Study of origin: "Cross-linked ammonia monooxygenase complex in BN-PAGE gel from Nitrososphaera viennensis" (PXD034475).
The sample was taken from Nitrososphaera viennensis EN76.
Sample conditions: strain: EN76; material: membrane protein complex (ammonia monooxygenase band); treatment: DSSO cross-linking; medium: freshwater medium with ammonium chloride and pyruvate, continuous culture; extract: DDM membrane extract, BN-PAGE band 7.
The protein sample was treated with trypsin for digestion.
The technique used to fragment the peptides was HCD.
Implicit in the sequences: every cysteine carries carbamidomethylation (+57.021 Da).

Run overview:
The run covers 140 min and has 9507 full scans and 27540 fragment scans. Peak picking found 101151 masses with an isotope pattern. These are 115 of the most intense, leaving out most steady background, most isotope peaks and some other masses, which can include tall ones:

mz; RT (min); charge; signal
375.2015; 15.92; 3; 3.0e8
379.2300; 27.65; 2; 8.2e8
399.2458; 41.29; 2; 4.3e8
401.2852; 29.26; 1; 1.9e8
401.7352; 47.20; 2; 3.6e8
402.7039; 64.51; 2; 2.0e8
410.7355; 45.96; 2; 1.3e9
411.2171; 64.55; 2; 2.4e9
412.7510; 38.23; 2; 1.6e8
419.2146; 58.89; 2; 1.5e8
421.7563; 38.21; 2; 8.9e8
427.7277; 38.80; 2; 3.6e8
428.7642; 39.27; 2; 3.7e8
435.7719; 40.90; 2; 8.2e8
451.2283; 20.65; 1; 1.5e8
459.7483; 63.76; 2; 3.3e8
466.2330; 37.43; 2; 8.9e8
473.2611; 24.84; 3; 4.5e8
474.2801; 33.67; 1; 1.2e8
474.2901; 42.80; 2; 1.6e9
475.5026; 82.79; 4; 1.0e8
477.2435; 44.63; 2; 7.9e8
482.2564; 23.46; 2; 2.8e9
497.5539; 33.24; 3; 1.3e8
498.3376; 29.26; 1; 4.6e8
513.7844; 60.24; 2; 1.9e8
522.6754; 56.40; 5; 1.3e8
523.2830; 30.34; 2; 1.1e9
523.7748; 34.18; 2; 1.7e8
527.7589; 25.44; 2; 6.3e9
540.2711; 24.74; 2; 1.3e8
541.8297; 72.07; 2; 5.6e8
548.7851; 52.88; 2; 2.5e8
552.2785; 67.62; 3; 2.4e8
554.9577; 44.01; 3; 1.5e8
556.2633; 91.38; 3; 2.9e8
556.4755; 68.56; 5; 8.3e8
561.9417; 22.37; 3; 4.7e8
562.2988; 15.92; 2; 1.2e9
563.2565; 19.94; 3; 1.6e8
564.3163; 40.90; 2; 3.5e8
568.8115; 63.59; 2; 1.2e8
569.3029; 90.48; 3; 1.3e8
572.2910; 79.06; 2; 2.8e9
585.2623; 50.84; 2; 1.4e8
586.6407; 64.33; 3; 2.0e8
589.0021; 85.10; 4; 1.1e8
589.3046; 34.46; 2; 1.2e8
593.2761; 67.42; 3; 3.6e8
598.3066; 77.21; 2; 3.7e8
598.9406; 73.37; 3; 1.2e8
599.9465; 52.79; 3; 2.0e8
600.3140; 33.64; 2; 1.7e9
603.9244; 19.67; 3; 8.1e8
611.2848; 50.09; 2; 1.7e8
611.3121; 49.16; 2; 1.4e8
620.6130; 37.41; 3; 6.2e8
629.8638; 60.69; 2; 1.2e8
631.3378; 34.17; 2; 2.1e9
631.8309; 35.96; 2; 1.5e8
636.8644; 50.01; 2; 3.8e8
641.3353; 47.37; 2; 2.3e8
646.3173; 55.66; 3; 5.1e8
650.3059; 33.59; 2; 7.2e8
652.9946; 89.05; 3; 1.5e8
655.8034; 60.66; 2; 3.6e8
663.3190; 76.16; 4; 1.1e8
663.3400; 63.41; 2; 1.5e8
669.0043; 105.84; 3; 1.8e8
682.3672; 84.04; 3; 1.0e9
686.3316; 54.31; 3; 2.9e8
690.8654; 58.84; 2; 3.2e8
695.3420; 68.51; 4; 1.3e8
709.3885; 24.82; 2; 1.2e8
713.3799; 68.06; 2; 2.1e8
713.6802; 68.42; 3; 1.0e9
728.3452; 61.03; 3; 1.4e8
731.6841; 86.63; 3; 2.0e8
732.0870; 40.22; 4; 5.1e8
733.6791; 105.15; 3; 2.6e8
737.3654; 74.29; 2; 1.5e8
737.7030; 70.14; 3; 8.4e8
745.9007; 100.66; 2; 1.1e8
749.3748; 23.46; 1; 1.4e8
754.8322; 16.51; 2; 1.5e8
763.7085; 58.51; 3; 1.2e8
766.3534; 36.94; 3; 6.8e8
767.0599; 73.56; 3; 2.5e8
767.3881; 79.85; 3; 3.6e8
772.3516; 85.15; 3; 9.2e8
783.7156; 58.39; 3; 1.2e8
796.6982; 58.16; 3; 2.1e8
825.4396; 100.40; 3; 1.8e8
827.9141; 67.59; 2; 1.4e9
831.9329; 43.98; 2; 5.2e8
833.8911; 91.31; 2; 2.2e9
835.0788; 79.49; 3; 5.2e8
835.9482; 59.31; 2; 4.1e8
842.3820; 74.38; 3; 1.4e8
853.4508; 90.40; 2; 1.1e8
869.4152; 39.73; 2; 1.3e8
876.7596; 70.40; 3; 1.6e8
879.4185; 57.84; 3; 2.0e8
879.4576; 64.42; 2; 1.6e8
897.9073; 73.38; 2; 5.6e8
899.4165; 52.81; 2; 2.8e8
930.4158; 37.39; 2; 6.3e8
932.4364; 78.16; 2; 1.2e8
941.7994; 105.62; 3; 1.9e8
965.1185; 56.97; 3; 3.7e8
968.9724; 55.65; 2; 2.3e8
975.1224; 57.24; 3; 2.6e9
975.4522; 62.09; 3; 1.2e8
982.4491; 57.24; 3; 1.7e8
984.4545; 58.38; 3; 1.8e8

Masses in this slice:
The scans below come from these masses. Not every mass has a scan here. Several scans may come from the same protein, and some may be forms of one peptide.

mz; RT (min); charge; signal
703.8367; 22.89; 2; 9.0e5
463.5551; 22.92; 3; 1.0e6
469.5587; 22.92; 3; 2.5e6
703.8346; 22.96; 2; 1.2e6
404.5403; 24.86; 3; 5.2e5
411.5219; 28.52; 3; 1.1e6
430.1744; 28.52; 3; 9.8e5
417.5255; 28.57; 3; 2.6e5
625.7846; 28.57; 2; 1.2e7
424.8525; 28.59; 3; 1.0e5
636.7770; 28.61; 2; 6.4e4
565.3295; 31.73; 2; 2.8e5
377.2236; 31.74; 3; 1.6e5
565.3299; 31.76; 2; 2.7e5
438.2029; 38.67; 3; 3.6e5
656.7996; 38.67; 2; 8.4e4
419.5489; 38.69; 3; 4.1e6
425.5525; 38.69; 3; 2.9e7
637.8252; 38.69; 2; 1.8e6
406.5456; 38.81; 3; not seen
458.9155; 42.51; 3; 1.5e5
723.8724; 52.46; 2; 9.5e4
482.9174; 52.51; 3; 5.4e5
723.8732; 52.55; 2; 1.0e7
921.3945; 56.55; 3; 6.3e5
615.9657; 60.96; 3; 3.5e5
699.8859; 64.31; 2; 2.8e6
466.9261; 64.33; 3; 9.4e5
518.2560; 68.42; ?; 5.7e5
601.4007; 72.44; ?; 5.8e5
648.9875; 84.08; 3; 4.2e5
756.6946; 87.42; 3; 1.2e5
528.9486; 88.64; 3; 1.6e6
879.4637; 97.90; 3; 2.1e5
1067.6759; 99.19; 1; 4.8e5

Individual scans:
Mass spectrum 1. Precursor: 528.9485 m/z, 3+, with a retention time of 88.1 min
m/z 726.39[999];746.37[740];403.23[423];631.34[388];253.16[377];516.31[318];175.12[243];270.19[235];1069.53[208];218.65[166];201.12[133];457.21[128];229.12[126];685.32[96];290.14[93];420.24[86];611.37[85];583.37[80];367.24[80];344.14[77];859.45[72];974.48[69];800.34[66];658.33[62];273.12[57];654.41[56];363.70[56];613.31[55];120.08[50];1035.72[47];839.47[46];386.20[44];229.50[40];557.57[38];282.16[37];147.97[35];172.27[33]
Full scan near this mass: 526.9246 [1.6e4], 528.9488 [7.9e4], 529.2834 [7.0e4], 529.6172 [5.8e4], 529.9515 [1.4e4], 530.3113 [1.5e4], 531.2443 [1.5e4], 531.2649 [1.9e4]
Labelled peaks:
175.12 y(1) +R
290.14 y(2) +D
403.23 y(3) +L
516.31 y(4) +I
631.34 y(5) +D
746.37 y(6) +D
859.45 y(7) +I
974.48 y(8) +D
658.33 y(11)(2+) +PPF
270.19 b(2) +LR
367.24 b(3) +P
611.37 b(5) +PF
726.39 b(6) +D
363.70 b(6)(2+)
839.47 b(7) +I
420.24 b(7)(2+)
1069.53 b(9) +DD
273.12 y(2)-NH3
386.20 y(3)-NH3
253.16 b(2)-NH3
583.37 a(5)
201.12 DI-CO internal
229.12 DI internal
344.14 DID internal
457.21 PPFD internal
685.32 PPFDID internal
120.08 imm(F)
Peptide call: LRPPFDIDDILDR
Est. probability: 99%
Source protein: Uncharacterized protein (NVIE_026590, A0A060HNA2)

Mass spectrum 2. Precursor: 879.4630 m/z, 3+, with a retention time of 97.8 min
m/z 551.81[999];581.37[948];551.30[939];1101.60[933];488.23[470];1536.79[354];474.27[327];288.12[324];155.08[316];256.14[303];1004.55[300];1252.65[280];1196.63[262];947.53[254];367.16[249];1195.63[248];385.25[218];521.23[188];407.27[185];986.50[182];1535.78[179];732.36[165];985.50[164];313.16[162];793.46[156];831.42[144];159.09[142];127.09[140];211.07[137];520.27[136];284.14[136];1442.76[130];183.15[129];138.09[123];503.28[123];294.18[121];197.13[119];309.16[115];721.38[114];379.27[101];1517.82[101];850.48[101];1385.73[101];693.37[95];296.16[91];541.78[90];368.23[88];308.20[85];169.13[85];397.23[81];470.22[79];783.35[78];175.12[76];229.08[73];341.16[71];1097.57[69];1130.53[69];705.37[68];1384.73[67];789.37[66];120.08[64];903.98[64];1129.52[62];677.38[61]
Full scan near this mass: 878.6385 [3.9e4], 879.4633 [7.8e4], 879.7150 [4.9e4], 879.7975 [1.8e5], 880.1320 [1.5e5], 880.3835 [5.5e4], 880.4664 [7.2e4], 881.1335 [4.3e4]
Labelled peaks:
175.12 y(1) +R
385.25 y(3) +PI
581.37 y(5) +PV
793.46 y(7) +PD
397.23 y(7)(2+)
850.48 y(8) +G
947.53 y(9) +P
474.27 y(9)(2+)
1004.55 y(10) +G
1101.60 y(11) +P
551.30 y(11)(2+)
1384.73 y(13) +PW
721.38 y(14)(2+) +G
197.13 b(2) +VP
294.18 b(3) +P
407.27 b(4) +I
831.42 b(8)
985.50 b(10) +PG
1195.63 b(12) +PI
1252.65 b(13) +G
1535.78 b(15) +PW
368.23 y(3)-NH3
169.13 a(2)
379.27 a(4)
127.09 PG-CO internal
155.08 PG internal
256.14 PW-CO internal
284.14 PW internal
308.20 PPI internal
309.16 PGPG internal
341.16 GPW internal
367.16 PDPG internal
520.27 PPIPD internal
521.23 PGPGPD internal
159.09 imm(W)
551.81 y(11)(2+) isotope
986.50 b(10) isotope
1196.63 b(12) isotope
1385.73 y(13) isotope
Peptide call: VPPIPDPDPGPIGPWPGPGPDPVPIR
Est. probability: 99%
Source protein: Uncharacterized protein (NVIE_026590, A0A060HNA2)

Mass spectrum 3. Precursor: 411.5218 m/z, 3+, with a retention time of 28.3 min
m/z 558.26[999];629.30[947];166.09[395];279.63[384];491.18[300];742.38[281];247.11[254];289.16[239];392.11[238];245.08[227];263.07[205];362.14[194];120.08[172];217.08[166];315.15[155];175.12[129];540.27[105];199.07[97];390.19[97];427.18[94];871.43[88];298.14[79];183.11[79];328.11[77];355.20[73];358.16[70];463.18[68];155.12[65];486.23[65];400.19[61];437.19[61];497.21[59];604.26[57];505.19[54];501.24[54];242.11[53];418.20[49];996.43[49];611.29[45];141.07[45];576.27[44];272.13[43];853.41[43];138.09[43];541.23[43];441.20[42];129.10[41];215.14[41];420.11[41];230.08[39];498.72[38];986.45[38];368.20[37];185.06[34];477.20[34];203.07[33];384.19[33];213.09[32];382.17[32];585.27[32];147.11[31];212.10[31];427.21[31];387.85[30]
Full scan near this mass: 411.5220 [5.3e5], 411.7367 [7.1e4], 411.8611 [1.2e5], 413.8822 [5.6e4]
Labelled peaks: nothing assigned
Peptide call: no peptide assigned

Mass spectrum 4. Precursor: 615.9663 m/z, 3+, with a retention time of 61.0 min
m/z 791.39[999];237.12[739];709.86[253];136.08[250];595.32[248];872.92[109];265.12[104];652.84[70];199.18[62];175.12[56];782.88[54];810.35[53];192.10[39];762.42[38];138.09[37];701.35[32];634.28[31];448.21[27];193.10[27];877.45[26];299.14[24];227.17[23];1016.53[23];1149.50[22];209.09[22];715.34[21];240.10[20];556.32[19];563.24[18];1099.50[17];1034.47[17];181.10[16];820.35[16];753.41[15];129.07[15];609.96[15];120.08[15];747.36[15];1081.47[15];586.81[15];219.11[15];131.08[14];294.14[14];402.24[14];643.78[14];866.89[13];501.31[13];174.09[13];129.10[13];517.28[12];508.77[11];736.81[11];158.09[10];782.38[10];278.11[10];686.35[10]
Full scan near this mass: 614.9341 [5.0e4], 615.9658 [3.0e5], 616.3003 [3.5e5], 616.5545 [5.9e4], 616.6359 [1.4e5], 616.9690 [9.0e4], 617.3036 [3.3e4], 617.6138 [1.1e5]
Labelled peaks:
175.12 y(1) +R
402.24 y(3) +NL
501.31 y(4) +V
762.42 y(6) +FN
877.45 y(7) +D
517.28 y(8)(2+) +R
595.32 y(10)(2+) +GV
652.84 y(11)(2+) +D
709.86 y(12)(2+) +N
791.39 y(13)(2+) +Y
872.92 y(14)(2+) +Y
265.12 b(2) +TY
158.09 y(1)-NH3
1016.53 y(8)-NH3
508.77 y(8)-NH3(2+)
586.81 y(10)-NH3(2+)
701.35 y(12)-NH3(2+)
782.38 y(13)-H2O(2+)
782.88 y(13)-NH3(2+)
237.12 a(2)
609.96 precursor-H2O(3+)
278.11 YN internal
120.08 imm(F)
136.08 imm(Y)
Peptide call: TYYNDGVRDFNVNLR
Est. probability: 99%
Source protein: LemA family protein (NVIE_017520, A0A060HLB9)

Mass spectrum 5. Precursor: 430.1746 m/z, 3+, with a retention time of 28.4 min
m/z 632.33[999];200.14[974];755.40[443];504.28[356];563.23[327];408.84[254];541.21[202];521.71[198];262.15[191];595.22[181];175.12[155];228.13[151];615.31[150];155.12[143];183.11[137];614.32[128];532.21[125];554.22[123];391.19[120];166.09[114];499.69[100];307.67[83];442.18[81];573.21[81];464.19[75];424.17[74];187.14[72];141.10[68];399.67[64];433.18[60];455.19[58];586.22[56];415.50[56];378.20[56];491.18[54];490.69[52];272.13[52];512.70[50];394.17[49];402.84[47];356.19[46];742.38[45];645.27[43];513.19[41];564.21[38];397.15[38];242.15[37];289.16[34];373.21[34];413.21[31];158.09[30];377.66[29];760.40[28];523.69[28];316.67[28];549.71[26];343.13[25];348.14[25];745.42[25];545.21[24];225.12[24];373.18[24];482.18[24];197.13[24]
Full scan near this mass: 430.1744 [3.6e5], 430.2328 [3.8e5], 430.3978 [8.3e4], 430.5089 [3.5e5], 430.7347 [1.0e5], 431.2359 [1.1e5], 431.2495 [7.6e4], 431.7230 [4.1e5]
Labelled peaks:
175.12 y(1) +R
289.16 y(2) +N
343.13 y(6)(2+)
399.67 y(7)(2+) +L
464.19 y(8)(2+) +E
521.71 y(9)(2+) +D
348.14 y(9)(3+)
595.22 y(10)(2+) +M(ox)
397.15 y(10)(3+)
491.18 b(4)
158.09 y(1)-NH3
272.13 y(2)-NH3
455.19 y(8)-H2O(2+)
512.70 y(9)-H2O(2+)
513.19 y(9)-NH3(2+)
563.23 y(10)-CH4SO(2+)
586.22 y(10)-H2O(2+)
183.11 b(2)-CH4SO
408.84 precursor-CH4SO(3+)
424.17 precursor-H2O(3+)
Peptide call: VM(ox)DELAGTENR plus a calcium ion in place of two protons (+37.947 Da), site not determined
Est. probability: 90%
Source protein: LemA family protein (NVIE_017520, A0A060HLB9)

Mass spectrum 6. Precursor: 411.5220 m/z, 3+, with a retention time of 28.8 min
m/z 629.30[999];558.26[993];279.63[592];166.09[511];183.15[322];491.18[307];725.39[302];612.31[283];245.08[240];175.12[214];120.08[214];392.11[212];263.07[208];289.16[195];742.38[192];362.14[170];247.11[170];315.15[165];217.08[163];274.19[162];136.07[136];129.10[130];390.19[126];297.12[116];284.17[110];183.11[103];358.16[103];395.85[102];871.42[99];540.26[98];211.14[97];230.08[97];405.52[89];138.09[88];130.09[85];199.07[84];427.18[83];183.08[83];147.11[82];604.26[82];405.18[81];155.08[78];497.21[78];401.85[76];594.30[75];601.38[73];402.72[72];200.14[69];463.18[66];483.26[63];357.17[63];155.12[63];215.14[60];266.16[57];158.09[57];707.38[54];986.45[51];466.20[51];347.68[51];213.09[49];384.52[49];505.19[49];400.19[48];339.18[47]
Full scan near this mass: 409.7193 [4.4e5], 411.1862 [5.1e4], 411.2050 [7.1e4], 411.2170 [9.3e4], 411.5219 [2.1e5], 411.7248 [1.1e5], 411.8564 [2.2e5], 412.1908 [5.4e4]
Relative to scan 5, the neutral mass is about 55.96 Da lighter. Recurring here: that scan's b(4), y(1) and y(2). Shifted by that mass, divided by the ion's charge: scan 5's y(6)(2+) to 315.15.
Labelled peaks:
175.12 y(1) +R
289.16 y(2) +N
400.19 y(3) +E(-h2o)
558.26 y(5) +GT
279.63 y(5)(2+)
629.30 y(6) +A
315.15 y(6)(2+)
742.38 y(7) +L
871.42 y(8) +E
986.45 y(9) +D
247.11 b(2) +VM(ox)
362.14 b(3) +D
491.18 b(4) +E
604.26 b(5) +L
158.09 y(1)-NH3
183.11 b(2)-CH4SO
427.18 b(4)-CH4SO
540.26 b(5)-CH4SO
463.18 a(4)
390.19 precursor-CH4SO(3+)
405.52 precursor-H2O(3+)
213.09 TE(-h2o) internal
217.08 DE-CO internal
245.08 DE internal
263.07 M(ox)D internal
358.16 DEL internal
392.11 M(ox)DE internal
505.19 M(ox)DEL internal
Peptide call: VM(ox)DELAGTE(-h2o)NR
Est. probability: 50%
Other contenders: VM(ox)DELAGT(-h2o)ENR (confidence 40%)
Source protein: LemA family protein (NVIE_017520, A0A060HLB9)

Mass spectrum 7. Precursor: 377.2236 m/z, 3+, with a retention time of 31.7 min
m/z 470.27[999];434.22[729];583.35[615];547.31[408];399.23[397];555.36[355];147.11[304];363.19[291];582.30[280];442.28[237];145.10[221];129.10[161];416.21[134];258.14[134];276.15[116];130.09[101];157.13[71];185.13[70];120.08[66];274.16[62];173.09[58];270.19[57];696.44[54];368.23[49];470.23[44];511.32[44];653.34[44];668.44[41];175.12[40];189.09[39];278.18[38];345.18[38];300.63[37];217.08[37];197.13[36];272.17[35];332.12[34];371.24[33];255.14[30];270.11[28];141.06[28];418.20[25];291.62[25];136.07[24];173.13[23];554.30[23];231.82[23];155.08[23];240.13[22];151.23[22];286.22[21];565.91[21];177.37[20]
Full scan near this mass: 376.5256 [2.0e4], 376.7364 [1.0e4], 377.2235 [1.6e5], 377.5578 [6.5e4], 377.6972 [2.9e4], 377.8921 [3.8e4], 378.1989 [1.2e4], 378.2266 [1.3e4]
Labelled peaks:
147.11 y(1) +K
276.15 y(2) +E
363.19 y(3) +S
434.22 y(4) +A
547.31 y(5) +I
274.16 y(5)(2+)
270.19 b(2) +RI
399.23 b(3) +E
470.27 b(4) +A
583.35 b(5) +I
696.44 b(6) +I
129.10 y(1)-H2O
130.09 y(1)-NH3
258.14 y(2)-H2O
345.18 y(3)-H2O
173.09 y(3)-H2O(2+)
416.21 y(4)-H2O
371.24 a(3)
442.28 a(4)
555.36 a(5)
668.44 a(6)
157.13 AI-CO internal
185.13 AI internal
189.09 SE-CO internal
217.08 SE internal
Peptide call: RIEAIIASEK
Est. probability: 99%
Source protein: Nitrogen regulatory protein P-II (NVIE_013340, A0A060HPU0)

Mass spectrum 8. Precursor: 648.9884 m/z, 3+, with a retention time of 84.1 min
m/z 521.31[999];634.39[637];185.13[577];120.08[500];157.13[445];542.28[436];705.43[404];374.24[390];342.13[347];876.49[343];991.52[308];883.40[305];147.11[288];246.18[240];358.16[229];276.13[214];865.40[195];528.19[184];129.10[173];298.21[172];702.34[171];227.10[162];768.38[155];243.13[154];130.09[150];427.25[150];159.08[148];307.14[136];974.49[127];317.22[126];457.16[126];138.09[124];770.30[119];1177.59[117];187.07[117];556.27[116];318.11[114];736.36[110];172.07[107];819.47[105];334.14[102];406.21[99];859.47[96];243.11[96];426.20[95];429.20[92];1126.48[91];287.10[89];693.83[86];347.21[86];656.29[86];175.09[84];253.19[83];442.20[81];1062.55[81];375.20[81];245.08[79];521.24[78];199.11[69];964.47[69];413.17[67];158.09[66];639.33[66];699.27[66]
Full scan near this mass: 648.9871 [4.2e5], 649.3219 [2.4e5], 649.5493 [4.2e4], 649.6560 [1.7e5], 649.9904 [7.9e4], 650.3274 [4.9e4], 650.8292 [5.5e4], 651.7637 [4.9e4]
Labelled peaks:
147.11 y(1) +K
246.18 y(2) +V
317.22 y(3) +A
374.24 y(4) +G
521.31 y(5) +F
634.39 y(6) +I
705.43 y(7) +A
819.47 y(8) +N
876.49 y(9) +G
991.52 y(10) +D
1062.55 y(11) +A
1177.59 y(12) +D
702.34 y(14)(2+) +PE
185.13 b(2) +LA
298.21 b(3) +I
427.25 b(4) +E
542.28 b(5) +D
639.33 b(6) +P
768.38 b(7) +E
883.40 b(8) +D
1126.48 b(11) +ADG
129.10 y(1)-H2O
130.09 y(1)-NH3
859.47 y(9)-NH3
974.49 y(10)-NH3
693.83 y(14)-NH3(2+)
157.13 a(2)
159.08 DA-CO internal
172.07 GN internal
187.07 DA internal
199.11 PE-CO internal
227.10 PE internal
243.11 GNA internal
243.13 IE internal
245.08 ED internal
276.13 FGA internal
287.10 DGN internal
342.13 EDP internal
358.16 IED internal
375.20 FGAV internal
413.17 PEDA internal
429.20 AIED internal
457.16 DPED internal
528.19 PEDAD internal
120.08 imm(F)
Peptide call: LAIEDPEDADGNAIFGAVK
Est. probability: 99%
Source protein: DUF373 family protein (NVIE_017130, A0A060HR39)

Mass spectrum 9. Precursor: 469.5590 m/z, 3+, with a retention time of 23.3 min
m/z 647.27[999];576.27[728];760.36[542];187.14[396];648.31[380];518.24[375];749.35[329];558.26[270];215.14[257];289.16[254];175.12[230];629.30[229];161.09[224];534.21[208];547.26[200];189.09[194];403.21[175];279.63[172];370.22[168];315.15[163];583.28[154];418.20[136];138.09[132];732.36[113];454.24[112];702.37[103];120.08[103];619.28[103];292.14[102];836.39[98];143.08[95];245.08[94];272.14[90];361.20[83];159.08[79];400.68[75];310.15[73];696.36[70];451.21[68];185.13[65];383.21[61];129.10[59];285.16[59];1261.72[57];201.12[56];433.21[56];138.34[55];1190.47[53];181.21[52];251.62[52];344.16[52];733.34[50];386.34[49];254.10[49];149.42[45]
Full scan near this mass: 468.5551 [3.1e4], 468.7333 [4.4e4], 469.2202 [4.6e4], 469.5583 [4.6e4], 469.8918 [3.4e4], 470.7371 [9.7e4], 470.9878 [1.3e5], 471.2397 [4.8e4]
Labelled peaks:
175.12 y(1) +R
289.16 y(2) +N
418.20 y(3) +E
576.27 y(5) +GT
403.21 b(3) +RVM(ox)
518.24 b(4) +D
647.27 b(5) +E
760.36 b(6) +L
272.14 y(2)-NH3
558.26 y(5)-H2O
279.63 y(5)-H2O(2+)
629.30 y(6)-H2O
315.15 y(6)-H2O(2+)
120.08 b(2)-NH3(2+)
454.24 b(4)-CH4SO
583.28 b(5)-CH4SO
696.36 b(6)-CH4SO
619.28 a(5)
732.36 a(6)
159.08 GT internal
185.13 LA internal
245.08 DE internal
Peptide call: RVM(ox)DELAGTENR
Est. probability: 99%
Source protein: LemA family protein (NVIE_017520, A0A060HLB9)

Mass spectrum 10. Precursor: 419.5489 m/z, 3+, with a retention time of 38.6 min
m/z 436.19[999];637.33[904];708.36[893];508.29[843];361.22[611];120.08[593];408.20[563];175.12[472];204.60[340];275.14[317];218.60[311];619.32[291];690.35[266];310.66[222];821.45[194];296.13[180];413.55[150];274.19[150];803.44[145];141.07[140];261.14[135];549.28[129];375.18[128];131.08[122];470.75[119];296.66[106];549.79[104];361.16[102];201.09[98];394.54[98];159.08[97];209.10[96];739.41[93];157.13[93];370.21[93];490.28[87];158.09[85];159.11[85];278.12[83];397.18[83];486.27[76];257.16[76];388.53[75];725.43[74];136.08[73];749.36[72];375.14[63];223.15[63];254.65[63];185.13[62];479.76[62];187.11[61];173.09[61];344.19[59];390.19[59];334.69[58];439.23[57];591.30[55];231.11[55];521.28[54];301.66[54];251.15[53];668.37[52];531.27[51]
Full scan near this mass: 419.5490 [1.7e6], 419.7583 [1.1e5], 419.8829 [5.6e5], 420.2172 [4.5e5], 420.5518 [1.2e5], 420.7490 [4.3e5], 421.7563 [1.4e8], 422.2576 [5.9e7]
Labelled peaks:
175.12 y(1) +R
274.19 y(2) +V
361.22 y(3) +S
508.29 y(4) +F
254.65 y(4)(2+)
637.33 y(5) +E
708.36 y(6) +A
821.45 y(7) +L
479.76 y(8)(2+) +H
549.79 y(10)(2+) +S(-h2o)A
159.08 b(2) +GT
436.19 b(5) +S(-h2o)AH
218.60 b(5)(2+)
549.28 b(6) +L
275.14 b(6)(2+)
310.66 b(7)(2+) +A
749.36 b(8) +E
375.18 b(8)(2+)
158.09 y(1)-NH3
257.16 y(2)-NH3
344.19 y(3)-NH3
490.28 y(4)-H2O
619.32 y(5)-H2O
690.35 y(6)-H2O
803.44 y(7)-H2O
470.75 y(8)-H2O(2+)
591.30 y(11)-H2O(2+)
141.07 b(2)-H2O
531.27 b(6)-H2O
301.66 b(7)-H2O(2+)
131.08 a(2)
408.20 a(5)
521.28 a(6)
413.55 precursor-H2O(3+)
157.13 LA-CO internal
159.11 SV-CO internal
173.09 AE-CO internal
185.13 LA internal
187.11 SV internal
201.09 AE internal
209.10 AH internal
223.15 HL-CO internal
251.15 HL internal
278.12 S(-h2o)AH internal
120.08 imm(F)
Peptide call: GTS(-h2o)AHLAEFSVR
Est. probability: 80%
Source protein: Nitrogen regulatory protein P-II (NVIE_013340, A0A060HPU0), if the peptide is right

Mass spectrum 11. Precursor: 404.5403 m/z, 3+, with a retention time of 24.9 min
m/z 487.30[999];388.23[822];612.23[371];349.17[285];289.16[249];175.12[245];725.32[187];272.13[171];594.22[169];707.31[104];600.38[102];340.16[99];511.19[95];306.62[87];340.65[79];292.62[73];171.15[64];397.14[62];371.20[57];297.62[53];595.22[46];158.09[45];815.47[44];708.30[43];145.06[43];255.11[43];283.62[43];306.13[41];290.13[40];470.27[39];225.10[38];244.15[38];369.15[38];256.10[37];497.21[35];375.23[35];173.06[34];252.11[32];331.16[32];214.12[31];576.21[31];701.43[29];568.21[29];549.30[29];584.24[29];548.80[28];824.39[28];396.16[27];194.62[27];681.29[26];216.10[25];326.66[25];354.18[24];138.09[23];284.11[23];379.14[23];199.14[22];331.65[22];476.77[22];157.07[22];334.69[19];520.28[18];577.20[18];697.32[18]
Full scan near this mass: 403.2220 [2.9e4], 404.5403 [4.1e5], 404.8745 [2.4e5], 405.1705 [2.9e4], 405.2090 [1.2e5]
Labelled peaks:
175.12 y(1) +R
289.16 y(2) +N
388.23 y(3) +V
194.62 y(3)(2+)
487.30 y(4) +V
244.15 y(4)(2+)
600.38 y(5) +L
701.43 y(6) +T
815.47 y(7) +N
476.77 y(8)(2+) +H
520.28 y(9)(2+) +S
548.80 y(10)(2+) +G
173.06 b(2) +N(deam)G
397.14 b(4) +SH
511.19 b(5) +N
256.10 b(5)(2+)
612.23 b(6) +T
306.62 b(6)(2+)
725.32 b(7) +L
824.39 b(8) +V
158.09 y(1)-NH3
272.13 y(2)-NH3
371.20 y(3)-NH3
470.27 y(4)-NH3
379.14 b(4)-H2O
594.22 b(6)-H2O
297.62 b(6)-H2O(2+)
707.31 b(7)-H2O
145.06 a(2)
369.15 a(4)
584.24 a(6)
697.32 a(7)
171.15 VV-CO internal
199.14 VV internal
214.12 VN internal
216.10 NT internal
225.10 SH internal
252.11 HN internal
396.16 GSHN internal
549.30 y(10)(2+) isotope
Peptide call: N(deam)GSHNTLVVNR
Est. probability: 99%
Source protein: Putative AAA+ ATPase associated with various cellular activities (NVIE_006870, A0A060HNY1)

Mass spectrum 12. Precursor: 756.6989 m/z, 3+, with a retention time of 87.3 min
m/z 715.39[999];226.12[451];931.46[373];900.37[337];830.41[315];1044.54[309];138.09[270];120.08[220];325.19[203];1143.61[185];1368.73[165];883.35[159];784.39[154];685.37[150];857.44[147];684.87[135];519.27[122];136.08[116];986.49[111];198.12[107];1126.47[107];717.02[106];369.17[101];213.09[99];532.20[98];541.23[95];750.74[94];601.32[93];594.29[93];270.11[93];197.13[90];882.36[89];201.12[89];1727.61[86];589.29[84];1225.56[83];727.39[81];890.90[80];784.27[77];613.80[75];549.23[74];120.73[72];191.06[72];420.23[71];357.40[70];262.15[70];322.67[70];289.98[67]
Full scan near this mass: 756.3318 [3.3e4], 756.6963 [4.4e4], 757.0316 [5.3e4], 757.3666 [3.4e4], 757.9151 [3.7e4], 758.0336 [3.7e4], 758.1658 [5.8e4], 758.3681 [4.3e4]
Labelled peaks:
262.15 y(2) +SR
519.27 y(4) +AW
715.39 y(6) +PV
830.41 y(7) +D
931.46 y(8) +T
1044.54 y(9) +L
1143.61 y(10) +V
1368.73 y(12) +PQ
684.87 y(12)(2+)
532.20 b(6)
900.37 b(10)
784.27 b(9)-NH3
882.36 b(10)-H2O
883.35 b(10)-NH3
197.13 VP internal
198.12 PQ-CO internal
213.09 DP internal
226.12 PQ internal
270.11 GDP internal
325.19 VPQ internal
369.17 PDGV internal
594.29 PDGVPQ internal
685.37 y(12)(2+) isotope
Peptide call: ANSSGDPDGVPQVLTDPVAWSR
Est. probability: 90%
Source protein: Uncharacterized protein (NVIE_026590, A0A060HNA2)

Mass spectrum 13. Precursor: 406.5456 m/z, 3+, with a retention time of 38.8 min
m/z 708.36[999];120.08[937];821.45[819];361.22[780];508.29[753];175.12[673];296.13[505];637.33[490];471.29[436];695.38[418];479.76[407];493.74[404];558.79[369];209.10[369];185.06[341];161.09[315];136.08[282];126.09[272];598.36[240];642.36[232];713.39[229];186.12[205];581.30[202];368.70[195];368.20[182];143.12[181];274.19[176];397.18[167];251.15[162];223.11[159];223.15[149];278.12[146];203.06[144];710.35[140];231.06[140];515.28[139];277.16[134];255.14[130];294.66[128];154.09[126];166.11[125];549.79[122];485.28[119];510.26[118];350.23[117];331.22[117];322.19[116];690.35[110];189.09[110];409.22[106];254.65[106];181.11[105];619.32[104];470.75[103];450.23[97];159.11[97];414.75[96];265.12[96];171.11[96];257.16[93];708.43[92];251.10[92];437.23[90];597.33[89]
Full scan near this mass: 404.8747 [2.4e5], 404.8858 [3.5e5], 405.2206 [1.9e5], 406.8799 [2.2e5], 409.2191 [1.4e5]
Labelled peaks:
175.12 y(1) +R
274.19 y(2) +V
361.22 y(3) +S
508.29 y(4) +F
254.65 y(4)(2+)
637.33 y(5) +E
708.36 y(6) +A
821.45 y(7) +L
479.76 y(8)(2+) +H
515.28 y(9)(2+) +A
558.79 y(10)(2+) +S
189.09 b(2) +TS
397.18 b(4) +AH
510.26 b(5) +L
581.30 b(6) +A
710.35 b(7) +E
257.16 y(2)-NH3
619.32 y(5)-H2O
690.35 y(6)-H2O
470.75 y(8)-H2O(2+)
549.79 y(10)-H2O(2+)
161.09 a(2)
181.11 AH-CO internal
209.10 AH internal
223.15 HL-CO internal
251.15 HL internal
278.12 SAH-H2O internal
296.13 SAH internal
322.19 AHL internal
409.22 SAHL internal
120.08 imm(F)
Peptide call: TSAHLAEFSVR
Est. probability: 99%
Source protein: Nitrogen regulatory protein P-II (NVIE_013340, A0A060HPU0)

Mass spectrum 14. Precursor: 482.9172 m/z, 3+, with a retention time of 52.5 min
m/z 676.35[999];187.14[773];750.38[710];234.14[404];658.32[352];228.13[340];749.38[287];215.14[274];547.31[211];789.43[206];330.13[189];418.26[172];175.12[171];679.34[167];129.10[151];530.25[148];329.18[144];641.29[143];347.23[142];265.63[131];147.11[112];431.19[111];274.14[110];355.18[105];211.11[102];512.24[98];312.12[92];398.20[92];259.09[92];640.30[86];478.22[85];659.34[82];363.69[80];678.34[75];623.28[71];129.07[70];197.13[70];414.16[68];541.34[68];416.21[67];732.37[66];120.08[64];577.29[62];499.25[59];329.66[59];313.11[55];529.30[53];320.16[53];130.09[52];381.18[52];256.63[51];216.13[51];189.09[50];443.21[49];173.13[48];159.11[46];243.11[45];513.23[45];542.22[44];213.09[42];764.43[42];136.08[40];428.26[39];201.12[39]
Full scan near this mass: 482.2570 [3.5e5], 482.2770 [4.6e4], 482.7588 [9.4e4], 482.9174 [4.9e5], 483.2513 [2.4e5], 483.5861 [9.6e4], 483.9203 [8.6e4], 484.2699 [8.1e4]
Labelled peaks:
147.11 y(1) +K
234.14 y(2) +S
347.23 y(3) +L
418.26 y(4) +A
676.35 y(6) +EE
789.43 y(7) +I
228.13 b(2) +VQ
329.18 b(3) +T
416.21 b(4) +S
530.25 b(5) +N
129.10 y(1)-H2O
130.09 y(1)-NH3
216.13 y(2)-H2O
201.12 y(4)-NH3(2+)
529.30 y(5)-H2O
211.11 b(2)-NH3
398.20 b(4)-H2O
512.24 b(5)-H2O
513.23 b(5)-NH3
640.30 b(6)-H2O
641.29 b(6)-NH3
189.09 TS internal
243.11 NQ internal
259.09 EE internal
312.12 EEA-H2O internal
330.13 EEA internal
431.19 QTSN internal
443.21 IEEA internal
Peptide call: VQTSNQIEEALSK
Est. probability: 99%
Source protein: LemA family protein (NVIE_017520, A0A060HLB9)

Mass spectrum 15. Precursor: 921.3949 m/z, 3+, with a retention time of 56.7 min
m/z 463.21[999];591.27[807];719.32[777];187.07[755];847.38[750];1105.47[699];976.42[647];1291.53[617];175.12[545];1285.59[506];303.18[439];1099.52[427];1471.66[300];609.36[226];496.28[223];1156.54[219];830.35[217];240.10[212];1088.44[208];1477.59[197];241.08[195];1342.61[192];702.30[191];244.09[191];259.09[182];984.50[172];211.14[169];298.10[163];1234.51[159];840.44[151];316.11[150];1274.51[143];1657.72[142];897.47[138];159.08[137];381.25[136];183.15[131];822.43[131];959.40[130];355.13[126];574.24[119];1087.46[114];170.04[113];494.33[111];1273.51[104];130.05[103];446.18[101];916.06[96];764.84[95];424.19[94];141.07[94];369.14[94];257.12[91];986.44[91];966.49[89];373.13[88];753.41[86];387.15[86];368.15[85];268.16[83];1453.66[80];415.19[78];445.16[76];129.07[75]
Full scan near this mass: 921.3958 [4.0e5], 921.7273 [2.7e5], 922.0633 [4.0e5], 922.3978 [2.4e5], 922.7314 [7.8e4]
Labelled peaks:
175.12 y(1) +R
303.18 y(2) +Q
463.21 y(3) +C
591.27 y(4) +Q
719.32 y(5) +Q
847.38 y(6) +Q
424.19 y(6)(2+)
976.42 y(7) +E
1105.47 y(8) +E
1234.51 y(9) +E
1291.53 y(10) +G
1477.59 y(12) +GE
211.14 b(2) +IP
381.25 b(4) +LG
494.33 b(5) +L
609.36 b(6) +D
753.41 b(8) +GS
840.44 b(9) +S
897.47 b(10) +G
984.50 b(11) +S
1099.52 b(12) +D
1156.54 b(13) +G
1285.59 b(14) +E
1342.61 b(15) +G
1471.66 b(16) +E
1657.72 b(18) +GE
446.18 y(3)-NH3
574.24 y(4)-NH3
702.30 y(5)-NH3
830.35 y(6)-NH3
959.40 y(7)-NH3
1087.46 y(8)-H2O
1088.44 y(8)-NH3
1273.51 y(10)-H2O
1274.51 y(10)-NH3
822.43 b(9)-H2O
966.49 b(11)-H2O
183.15 a(2)
159.08 GE-CO internal
187.07 GE internal
241.08 EE-H2O internal
244.09 GEG internal
257.12 QQ internal
259.09 EE internal
268.16 PLG internal
298.10 EGE-H2O internal
316.11 EGE internal
369.14 EEQ-H2O internal
373.13 GEGE internal
387.15 EEQ internal
445.16 EGEE internal
496.28 PLGLD internal
Peptide call: IPLGLDGSSGSDGEGEGEEEQQQCQR
Est. probability: 95%
Source protein: Uncharacterized protein (NVIE_020230, A0A060HM78)

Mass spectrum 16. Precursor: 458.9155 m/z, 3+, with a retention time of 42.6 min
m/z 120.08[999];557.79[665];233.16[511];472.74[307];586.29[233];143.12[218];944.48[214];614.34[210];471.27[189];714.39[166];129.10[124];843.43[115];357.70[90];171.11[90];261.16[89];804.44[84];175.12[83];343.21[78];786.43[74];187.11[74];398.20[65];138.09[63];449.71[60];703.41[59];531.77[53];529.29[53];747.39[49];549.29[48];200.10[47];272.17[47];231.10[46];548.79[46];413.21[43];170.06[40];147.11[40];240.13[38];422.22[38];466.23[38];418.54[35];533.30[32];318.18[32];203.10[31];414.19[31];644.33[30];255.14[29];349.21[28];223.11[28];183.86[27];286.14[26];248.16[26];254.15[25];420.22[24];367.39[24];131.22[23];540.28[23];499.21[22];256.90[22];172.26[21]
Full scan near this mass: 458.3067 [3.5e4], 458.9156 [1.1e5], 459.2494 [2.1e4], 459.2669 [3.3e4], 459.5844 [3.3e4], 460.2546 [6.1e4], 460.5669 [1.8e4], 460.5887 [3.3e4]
Labelled peaks:
175.12 y(1) +R
272.17 y(2) +P
343.21 y(3) +A
471.27 y(4) +Q
586.29 y(5) +D
714.39 y(6) +K
357.70 y(6)(2+)
843.43 y(7) +E
422.22 y(7)(2+)
944.48 y(8) +T
472.74 y(8)(2+)
529.29 y(9)(2+) +I
557.79 y(10)(2+) +G
614.34 y(11)(2+) +L
261.16 b(2) +FL
318.18 b(3) +G
255.14 y(2)-NH3
413.21 y(7)-H2O(2+)
548.79 y(10)-H2O(2+)
549.29 y(10)-NH3(2+)
233.16 a(2)
143.12 LG-CO internal
171.11 LG internal
200.10 QA internal
203.10 TE-CO internal
231.10 TE internal
120.08 imm(F)
Peptide call: FLGITEKDQAPR
Est. probability: 99%
Source protein: Uncharacterized protein (NVIE_026590, A0A060HNA2)

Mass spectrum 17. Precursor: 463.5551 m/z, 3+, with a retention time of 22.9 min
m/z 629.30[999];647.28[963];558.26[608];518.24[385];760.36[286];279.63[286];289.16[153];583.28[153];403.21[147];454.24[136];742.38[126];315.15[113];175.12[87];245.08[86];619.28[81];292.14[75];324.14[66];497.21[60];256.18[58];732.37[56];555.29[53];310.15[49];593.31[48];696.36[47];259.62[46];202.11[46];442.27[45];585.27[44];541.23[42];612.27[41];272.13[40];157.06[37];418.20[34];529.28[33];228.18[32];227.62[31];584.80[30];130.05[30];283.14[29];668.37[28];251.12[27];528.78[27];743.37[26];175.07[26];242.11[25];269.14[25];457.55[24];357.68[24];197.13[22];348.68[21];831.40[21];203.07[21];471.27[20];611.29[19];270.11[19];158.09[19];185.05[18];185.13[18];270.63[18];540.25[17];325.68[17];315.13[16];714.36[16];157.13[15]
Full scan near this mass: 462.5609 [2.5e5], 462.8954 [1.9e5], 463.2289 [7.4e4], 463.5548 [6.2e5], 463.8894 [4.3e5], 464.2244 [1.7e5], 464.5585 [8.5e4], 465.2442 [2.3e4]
Compared with scan 9, this peptide measures about 18.01 Da lighter. The peaks in common include that scan's b(3), b(4), b(5), b(6), y(1), y(2) and y(3). Moved by the same mass: that scan's y(5) to 558.26.
Labelled peaks:
175.12 y(1) +R
289.16 y(2) +N
418.20 y(3) +E
251.12 y(4)(2+) +T(-h2o)
558.26 y(5) +G
279.63 y(5)(2+)
629.30 y(6) +A
315.15 y(6)(2+)
742.38 y(7) +L
256.18 b(2) +RV
403.21 b(3) +M(ox)
202.11 b(3)(2+)
518.24 b(4) +D
259.62 b(4)(2+)
647.28 b(5) +E
324.14 b(5)(2+)
760.36 b(6) +L
831.40 b(7) +A
158.09 y(1)-NH3
272.13 y(2)-NH3
540.25 y(5)-H2O
541.23 y(5)-NH3
270.63 y(5)-H2O(2+)
611.29 y(6)-H2O
612.27 y(6)-NH3
454.24 b(4)-CH4SO
583.28 b(5)-CH4SO
696.36 b(6)-CH4SO
228.18 a(2)
619.28 a(5)
732.37 a(6)
457.55 precursor-H2O(3+)
157.13 LA-CO internal
185.13 LA internal
245.08 DE internal
270.11 GT(-h2o)E internal
Peptide call: RVM(ox)DELAGT(-h2o)ENR
Est. probability: 85%
Source protein: LemA family protein (NVIE_017520, A0A060HLB9)

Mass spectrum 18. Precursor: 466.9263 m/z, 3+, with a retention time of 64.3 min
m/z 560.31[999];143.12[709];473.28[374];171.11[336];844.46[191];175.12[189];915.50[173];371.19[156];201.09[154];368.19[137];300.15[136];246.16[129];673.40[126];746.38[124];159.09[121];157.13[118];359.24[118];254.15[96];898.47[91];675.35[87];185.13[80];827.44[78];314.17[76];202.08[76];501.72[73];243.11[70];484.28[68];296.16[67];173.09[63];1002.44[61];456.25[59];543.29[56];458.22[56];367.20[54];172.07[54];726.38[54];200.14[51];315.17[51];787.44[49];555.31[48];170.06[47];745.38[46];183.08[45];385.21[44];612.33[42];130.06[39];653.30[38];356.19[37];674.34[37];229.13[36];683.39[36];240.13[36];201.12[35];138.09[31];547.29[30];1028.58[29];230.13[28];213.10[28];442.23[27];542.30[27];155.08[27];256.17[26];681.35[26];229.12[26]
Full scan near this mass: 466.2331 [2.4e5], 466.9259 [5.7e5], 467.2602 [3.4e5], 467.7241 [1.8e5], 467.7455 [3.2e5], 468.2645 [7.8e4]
Labelled peaks:
175.12 y(1) +R
246.16 y(2) +A
359.24 y(3) +L
473.28 y(4) +N
560.31 y(5) +S
673.40 y(6) +I
787.44 y(7) +N
844.46 y(8) +G
915.50 y(9) +A
1028.58 y(10) +L
171.11 b(2) +AV
300.15 b(3) +E
371.19 b(4) +A
484.28 b(5) +L
555.31 b(6) +A
612.33 b(7) +G
726.38 b(8) +N
229.13 y(2)-NH3
542.30 y(5)-H2O
543.29 y(5)-NH3
827.44 y(8)-NH3
898.47 y(9)-NH3
143.12 a(2)
157.13 AL-CO internal
172.07 GN internal
173.09 EA-CO internal
183.08 EA-H2O internal
185.13 AL internal
201.09 EA internal
201.12 IS internal
202.08 SN internal
229.12 VE internal
243.11 AGN internal
256.17 ALA internal
296.16 EAL-H2O internal
314.17 EAL internal
315.17 NIS internal
356.19 LAGN internal
385.21 EALA internal
Peptide call: AVEALAGNISNLAR
Est. probability: 99%
Source protein: Uncharacterized protein (NVIE_000850, A0A060HF76)

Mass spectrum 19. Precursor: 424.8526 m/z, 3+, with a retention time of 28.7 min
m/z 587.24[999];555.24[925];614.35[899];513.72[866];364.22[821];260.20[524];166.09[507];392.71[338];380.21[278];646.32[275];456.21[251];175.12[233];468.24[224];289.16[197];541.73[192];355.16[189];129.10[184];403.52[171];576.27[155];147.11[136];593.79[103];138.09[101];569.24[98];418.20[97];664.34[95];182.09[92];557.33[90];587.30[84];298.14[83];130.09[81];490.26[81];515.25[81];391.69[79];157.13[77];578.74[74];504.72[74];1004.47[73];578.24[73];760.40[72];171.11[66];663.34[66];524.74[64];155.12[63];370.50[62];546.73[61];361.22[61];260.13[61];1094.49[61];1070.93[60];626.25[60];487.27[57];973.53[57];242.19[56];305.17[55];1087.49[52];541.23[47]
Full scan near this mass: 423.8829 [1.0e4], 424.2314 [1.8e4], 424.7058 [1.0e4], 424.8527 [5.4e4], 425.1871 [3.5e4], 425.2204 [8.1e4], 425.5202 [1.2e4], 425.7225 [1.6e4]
Relative to scan 5, this peptide measures about 15.97 Da lighter. The peaks in common include scan 5's y(1) and y(2). Moved by the same mass, divided by the ion's charge: that scan's y(8)(2+) to 456.21, y(9)(2+) to 513.72, y(10)(2+) to 587.24.
Labelled peaks:
175.12 y(1) +R
289.16 y(2) +N
418.20 y(3) +E
260.13 y(4)(2+) +T
576.27 y(5) +G
760.40 y(7) +LA
456.21 y(8)(2+) +E(na)
513.72 y(9)(2+) +D
587.24 y(10)(2+) +M(ox)
626.25 b(5)
504.72 y(9)-H2O(2+)
555.24 y(10)-CH4SO(2+)
578.24 y(10)-H2O(2+)
298.14 b(3)-CH4SO
403.52 precursor-CH4SO(3+)
578.74 y(10)-H2O(2+) isotope
Peptide call: VM(ox)DELAGTENR with a sodium ion in place of a proton (+21.982 Da) (unlocalised)
Est. probability: 90%
Source protein: LemA family protein (NVIE_017520, A0A060HLB9)

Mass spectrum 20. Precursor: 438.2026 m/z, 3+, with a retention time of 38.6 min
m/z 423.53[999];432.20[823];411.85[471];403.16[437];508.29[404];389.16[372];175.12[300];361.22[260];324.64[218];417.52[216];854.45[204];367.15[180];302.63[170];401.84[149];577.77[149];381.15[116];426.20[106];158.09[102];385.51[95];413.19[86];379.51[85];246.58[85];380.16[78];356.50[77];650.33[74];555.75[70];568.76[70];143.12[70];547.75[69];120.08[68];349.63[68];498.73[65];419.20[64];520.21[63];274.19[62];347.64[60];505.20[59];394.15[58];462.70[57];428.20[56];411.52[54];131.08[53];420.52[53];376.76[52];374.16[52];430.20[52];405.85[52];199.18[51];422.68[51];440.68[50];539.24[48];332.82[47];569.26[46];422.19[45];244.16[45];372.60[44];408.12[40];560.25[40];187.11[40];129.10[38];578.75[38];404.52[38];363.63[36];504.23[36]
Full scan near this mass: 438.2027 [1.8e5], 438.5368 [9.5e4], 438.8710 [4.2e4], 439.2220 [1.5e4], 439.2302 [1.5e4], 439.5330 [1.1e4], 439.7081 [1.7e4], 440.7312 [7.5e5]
Relative to scan 13, the neutral mass is about 94.97 Da heavier. Recurring here: scan 13's y(1), y(2), y(3) and y(4).
Labelled peaks:
175.12 y(1) +R
274.19 y(2) +V
361.22 y(3) +S
508.29 y(4) +F
430.20 y(7)(2+) +LAE(ca)
498.73 y(8)(2+) +H
356.50 y(9)(3+) +A
577.77 y(10)(2+) +S
385.51 y(10)(3+)
419.20 y(11)(3+) +T
403.16 b(8)(2+)
520.21 b(10)(2+) +FS
158.09 y(1)-NH3
568.76 y(10)-H2O(2+)
569.26 y(10)-NH3(2+)
394.15 b(8)-H2O(2+)
131.08 a(2)
432.20 precursor-H2O(3+)
120.08 imm(F)
Peptide call: GTSAHLAEFSVR plus a calcium ion in place of two protons (+37.947 Da), site not determined
Est. probability: 90%
Source protein: Nitrogen regulatory protein P-II (NVIE_013340, A0A060HPU0)

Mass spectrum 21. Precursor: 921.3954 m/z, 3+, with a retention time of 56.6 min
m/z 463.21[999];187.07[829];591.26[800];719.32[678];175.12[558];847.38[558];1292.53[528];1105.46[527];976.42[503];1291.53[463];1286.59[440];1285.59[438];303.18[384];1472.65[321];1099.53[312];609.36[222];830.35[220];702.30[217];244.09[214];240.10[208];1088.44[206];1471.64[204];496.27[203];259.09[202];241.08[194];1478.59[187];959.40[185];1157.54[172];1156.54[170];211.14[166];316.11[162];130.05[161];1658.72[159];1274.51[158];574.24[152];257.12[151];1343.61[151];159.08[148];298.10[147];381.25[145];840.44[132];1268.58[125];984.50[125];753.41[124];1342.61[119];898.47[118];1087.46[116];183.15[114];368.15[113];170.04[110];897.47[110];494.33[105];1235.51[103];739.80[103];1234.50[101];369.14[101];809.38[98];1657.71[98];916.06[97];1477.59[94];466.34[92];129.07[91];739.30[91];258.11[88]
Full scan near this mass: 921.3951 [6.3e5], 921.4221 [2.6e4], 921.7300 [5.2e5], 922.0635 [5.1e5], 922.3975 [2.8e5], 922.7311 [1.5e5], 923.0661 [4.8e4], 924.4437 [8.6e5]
The same precursor as scan 15 and at about the same time. The peaks in common include scan 15's y(4), y(5), y(6), y(7), y(8), y(9), y(10) and y(12).
Labelled peaks:
175.12 y(1) +R
303.18 y(2) +Q
463.21 y(3) +C
591.26 y(4) +Q
719.32 y(5) +Q
847.38 y(6) +Q
976.42 y(7) +E
1105.46 y(8) +E
1234.50 y(9) +E
1291.53 y(10) +G
1477.59 y(12) +GE
739.30 y(12)(2+)
211.14 b(2) +IP
381.25 b(4) +LG
494.33 b(5) +L
609.36 b(6) +D
753.41 b(8) +GS
840.44 b(9) +S
897.47 b(10) +G
984.50 b(11) +S
1099.53 b(12) +D
1156.54 b(13) +G
1285.59 b(14) +E
1342.61 b(15) +G
1471.64 b(16) +E
1657.71 b(18) +GE
574.24 y(4)-NH3
702.30 y(5)-NH3
830.35 y(6)-NH3
959.40 y(7)-NH3
1087.46 y(8)-H2O
1088.44 y(8)-NH3
1274.51 y(10)-NH3
183.15 a(2)
466.34 a(5)
159.08 GE-CO internal
187.07 GE internal
240.10 EQ-H2O internal
241.08 EE-H2O internal
244.09 GEG internal
257.12 QQ internal
258.11 EQ internal
259.09 EE internal
298.10 EGE-H2O internal
316.11 EGE internal
496.27 PLGLD internal
739.80 y(12)(2+) isotope
898.47 b(10) isotope
1157.54 b(13) isotope
1235.51 y(9) isotope
1286.59 b(14) isotope
1292.53 y(10) isotope
1343.61 b(15) isotope
1472.65 b(16) isotope
1658.72 b(18) isotope
Peptide call: IPLGLDGSSGSDGEGEGEEEQQQCQR
Est. probability: 98%
Source protein: Uncharacterized protein (NVIE_020230, A0A060HM78)

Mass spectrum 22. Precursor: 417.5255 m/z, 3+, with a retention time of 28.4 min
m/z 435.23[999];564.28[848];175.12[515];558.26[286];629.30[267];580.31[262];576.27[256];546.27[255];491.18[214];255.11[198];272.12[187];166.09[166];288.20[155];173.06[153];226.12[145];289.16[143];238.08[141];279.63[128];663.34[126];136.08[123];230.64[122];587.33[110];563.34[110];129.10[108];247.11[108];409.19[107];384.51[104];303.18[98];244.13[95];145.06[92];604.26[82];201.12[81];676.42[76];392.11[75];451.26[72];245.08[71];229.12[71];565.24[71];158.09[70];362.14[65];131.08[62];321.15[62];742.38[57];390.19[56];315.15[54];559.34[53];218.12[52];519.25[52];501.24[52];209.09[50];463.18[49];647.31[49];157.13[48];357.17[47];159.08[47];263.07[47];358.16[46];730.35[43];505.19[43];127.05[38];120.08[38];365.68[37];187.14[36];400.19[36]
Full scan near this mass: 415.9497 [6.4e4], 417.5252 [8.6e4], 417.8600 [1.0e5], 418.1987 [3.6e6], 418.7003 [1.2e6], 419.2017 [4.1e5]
Relative to scan 19, the neutral mass is about 21.98 Da lighter. Shared peaks include scan 19's y(1), y(2) and y(5). Moved by the same mass: scan 19's b(5) to 604.26.
Labelled peaks:
175.12 y(1) +R
289.16 y(2) +N
519.25 y(4) +TE
576.27 y(5) +G
647.31 y(6) +A
247.11 b(2) +VM(ox)
362.14 b(3) +D
491.18 b(4) +E
604.26 b(5) +L
158.09 y(1)-NH3
400.19 y(3)-H2O
501.24 y(4)-H2O
558.26 y(5)-H2O
279.63 y(5)-H2O(2+)
629.30 y(6)-H2O
315.15 y(6)-H2O(2+)
742.38 y(7)-H2O
463.18 a(4)
358.16 DEL internal
392.11 M(ox)DE internal
505.19 M(ox)DEL internal
Peptide call: VM(ox)DELAGTENR
Est. probability: 95%
Source protein: LemA family protein (NVIE_017520, A0A060HLB9)

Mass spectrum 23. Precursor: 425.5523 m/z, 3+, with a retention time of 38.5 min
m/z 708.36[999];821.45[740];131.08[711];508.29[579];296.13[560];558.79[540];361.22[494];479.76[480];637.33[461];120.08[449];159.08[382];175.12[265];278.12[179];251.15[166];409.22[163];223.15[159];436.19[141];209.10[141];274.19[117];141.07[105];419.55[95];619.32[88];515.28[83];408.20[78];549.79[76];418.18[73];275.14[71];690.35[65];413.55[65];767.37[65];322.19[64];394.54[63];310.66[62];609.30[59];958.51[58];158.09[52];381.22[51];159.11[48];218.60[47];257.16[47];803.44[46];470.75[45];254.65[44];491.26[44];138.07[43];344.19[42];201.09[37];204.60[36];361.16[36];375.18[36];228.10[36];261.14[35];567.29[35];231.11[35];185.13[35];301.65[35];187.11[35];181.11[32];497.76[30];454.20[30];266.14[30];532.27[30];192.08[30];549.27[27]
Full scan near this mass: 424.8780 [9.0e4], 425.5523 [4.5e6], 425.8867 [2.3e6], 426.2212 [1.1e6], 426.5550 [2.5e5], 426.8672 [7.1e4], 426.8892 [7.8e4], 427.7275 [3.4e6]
Against scan 20, the neutral mass is about 37.95 Da lighter. Recurring here: scan 20's y(1), y(2), y(3) and y(4). Shifted by that mass, divided by the ion's charge: scan 20's y(8)(2+) to 479.76, y(10)(2+) to 558.79.
Labelled peaks:
175.12 y(1) +R
274.19 y(2) +V
361.22 y(3) +S
508.29 y(4) +F
254.65 y(4)(2+)
637.33 y(5) +E
708.36 y(6) +A
821.45 y(7) +L
958.51 y(8) +H
479.76 y(8)(2+)
515.28 y(9)(2+) +A
558.79 y(10)(2+) +S
159.08 b(2) +GT
454.20 b(5) +SAH
567.29 b(6) +L
767.37 b(8) +AE
158.09 y(1)-NH3
257.16 y(2)-NH3
344.19 y(3)-NH3
491.26 y(4)-NH3
619.32 y(5)-H2O
690.35 y(6)-H2O
803.44 y(7)-H2O
470.75 y(8)-H2O(2+)
549.79 y(10)-H2O(2+)
141.07 b(2)-H2O
228.10 b(3)-H2O
436.19 b(5)-H2O
218.60 b(5)-H2O(2+)
549.27 b(6)-H2O
275.14 b(6)-H2O(2+)
310.66 b(7)-H2O(2+)
375.18 b(8)-H2O(2+)
131.08 a(2)
419.55 precursor-H2O(3+)
159.11 SV-CO internal
181.11 AH-CO internal
185.13 LA internal
187.11 SV internal
201.09 AE internal
209.10 AH internal
223.15 HL-CO internal
251.15 HL internal
278.12 SAH-H2O internal
296.13 SAH internal
322.19 AHL internal
409.22 SAHL internal
120.08 imm(F)
Peptide call: GTSAHLAEFSVR
Est. probability: 99%
Source protein: Nitrogen regulatory protein P-II (NVIE_013340, A0A060HPU0)

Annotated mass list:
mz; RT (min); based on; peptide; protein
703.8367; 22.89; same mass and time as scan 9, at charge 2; RVM(ox)DELAGTENR; LemA family protein (A0A060HLB9)
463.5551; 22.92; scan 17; RVM(ox)DELAGT(-h2o)ENR; LemA family protein (A0A060HLB9)
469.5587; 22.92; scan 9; RVM(ox)DELAGTENR; LemA family protein (A0A060HLB9)
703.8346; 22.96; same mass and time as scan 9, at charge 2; RVM(ox)DELAGTENR; LemA family protein (A0A060HLB9)
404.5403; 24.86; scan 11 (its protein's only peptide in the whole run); N(deam)GSHNTLVVNR; Putative AAA+ ATPase associated with various cellular activities (A0A060HNY1) (rests on one peptide)
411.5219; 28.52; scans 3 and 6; VM(ox)DELAGTE(-h2o)NR (site uncertain); LemA family protein (A0A060HLB9)
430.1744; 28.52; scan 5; VM(ox)DELAGTENR + a calcium ion in place of two protons (+37.947 Da) (site open); LemA family protein (A0A060HLB9)
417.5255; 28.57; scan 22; VM(ox)DELAGTENR; LemA family protein (A0A060HLB9)
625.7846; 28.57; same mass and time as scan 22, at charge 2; VM(ox)DELAGTENR; LemA family protein (A0A060HLB9)
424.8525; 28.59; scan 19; VM(ox)DELAGTENR with a sodium ion in place of a proton (+21.982 Da) (unlocalised); LemA family protein (A0A060HLB9)
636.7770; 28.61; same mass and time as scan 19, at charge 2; VM(ox)DELAGTENR with a sodium ion in place of a proton (+21.982 Da) (unlocalised); LemA family protein (A0A060HLB9)
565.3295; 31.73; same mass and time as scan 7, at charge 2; RIEAIIASEK; Nitrogen regulatory protein P-II (A0A060HPU0)
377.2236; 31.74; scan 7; RIEAIIASEK; Nitrogen regulatory protein P-II (A0A060HPU0)
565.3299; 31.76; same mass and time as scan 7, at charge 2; RIEAIIASEK; Nitrogen regulatory protein P-II (A0A060HPU0)
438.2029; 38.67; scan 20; GTSAHLAEFSVR plus a calcium ion in place of two protons (+37.947 Da), site not determined; Nitrogen regulatory protein P-II (A0A060HPU0)
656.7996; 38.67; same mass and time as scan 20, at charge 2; GTSAHLAEFSVR, carrying a calcium ion in place of two protons (+37.947 Da) at an undetermined site; Nitrogen regulatory protein P-II (A0A060HPU0)
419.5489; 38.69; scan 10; GTS(-h2o)AHLAEFSVR (uncertain); Nitrogen regulatory protein P-II (A0A060HPU0), if the peptide is right
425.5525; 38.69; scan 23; GTSAHLAEFSVR; Nitrogen regulatory protein P-II (A0A060HPU0)
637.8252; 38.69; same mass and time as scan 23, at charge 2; GTSAHLAEFSVR; Nitrogen regulatory protein P-II (A0A060HPU0)
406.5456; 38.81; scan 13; TSAHLAEFSVR; Nitrogen regulatory protein P-II (A0A060HPU0)
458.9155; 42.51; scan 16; FLGITEKDQAPR; Uncharacterized protein (A0A060HNA2)
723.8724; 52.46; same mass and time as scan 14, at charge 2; VQTSNQIEEALSK; LemA family protein (A0A060HLB9)
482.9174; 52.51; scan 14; VQTSNQIEEALSK; LemA family protein (A0A060HLB9)
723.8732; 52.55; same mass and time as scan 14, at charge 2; VQTSNQIEEALSK; LemA family protein (A0A060HLB9)
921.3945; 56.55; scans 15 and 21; IPLGLDGSSGSDGEGEGEEEQQQCQR; Uncharacterized protein (A0A060HM78)
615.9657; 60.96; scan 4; TYYNDGVRDFNVNLR; LemA family protein (A0A060HLB9)
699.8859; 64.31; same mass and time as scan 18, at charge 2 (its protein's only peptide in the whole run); AVEALAGNISNLAR; Uncharacterized protein (A0A060HF76) (rests on one peptide)
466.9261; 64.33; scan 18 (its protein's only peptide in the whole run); AVEALAGNISNLAR; Uncharacterized protein (A0A060HF76) (rests on one peptide)
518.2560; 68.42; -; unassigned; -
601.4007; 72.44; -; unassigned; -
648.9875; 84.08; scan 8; LAIEDPEDADGNAIFGAVK; DUF373 family protein (A0A060HR39)
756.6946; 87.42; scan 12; ANSSGDPDGVPQVLTDPVAWSR; Uncharacterized protein (A0A060HNA2)
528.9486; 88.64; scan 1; LRPPFDIDDILDR; Uncharacterized protein (A0A060HNA2)
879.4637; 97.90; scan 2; VPPIPDPDPGPIGPWPGPGPDPVPIR; Uncharacterized protein (A0A060HNA2)
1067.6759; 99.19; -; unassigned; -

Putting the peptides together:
- Scans 1, 2, 12 and 16: 4 peptides of Uncharacterized protein (NVIE_026590, A0A060HNA2). These scans cover residues 52-63, 226-238, 246-271 and 488-509 of its 783 residues.
- Scans 4, 5, 6, 9, 14, 17, 19 and 22: 4 peptides of LemA family protein (NVIE_017520, A0A060HLB9). These scans cover residues 97-109, 128-139 and 145-159 of its 204 residues.
- Scans 7, 13, 20 and 23: 3 peptides of Nitrogen regulatory protein P-II (NVIE_013340, A0A060HPU0). These scans cover residues 3-12 and 49-60 of its 115 residues. Scan 10 may belong here too.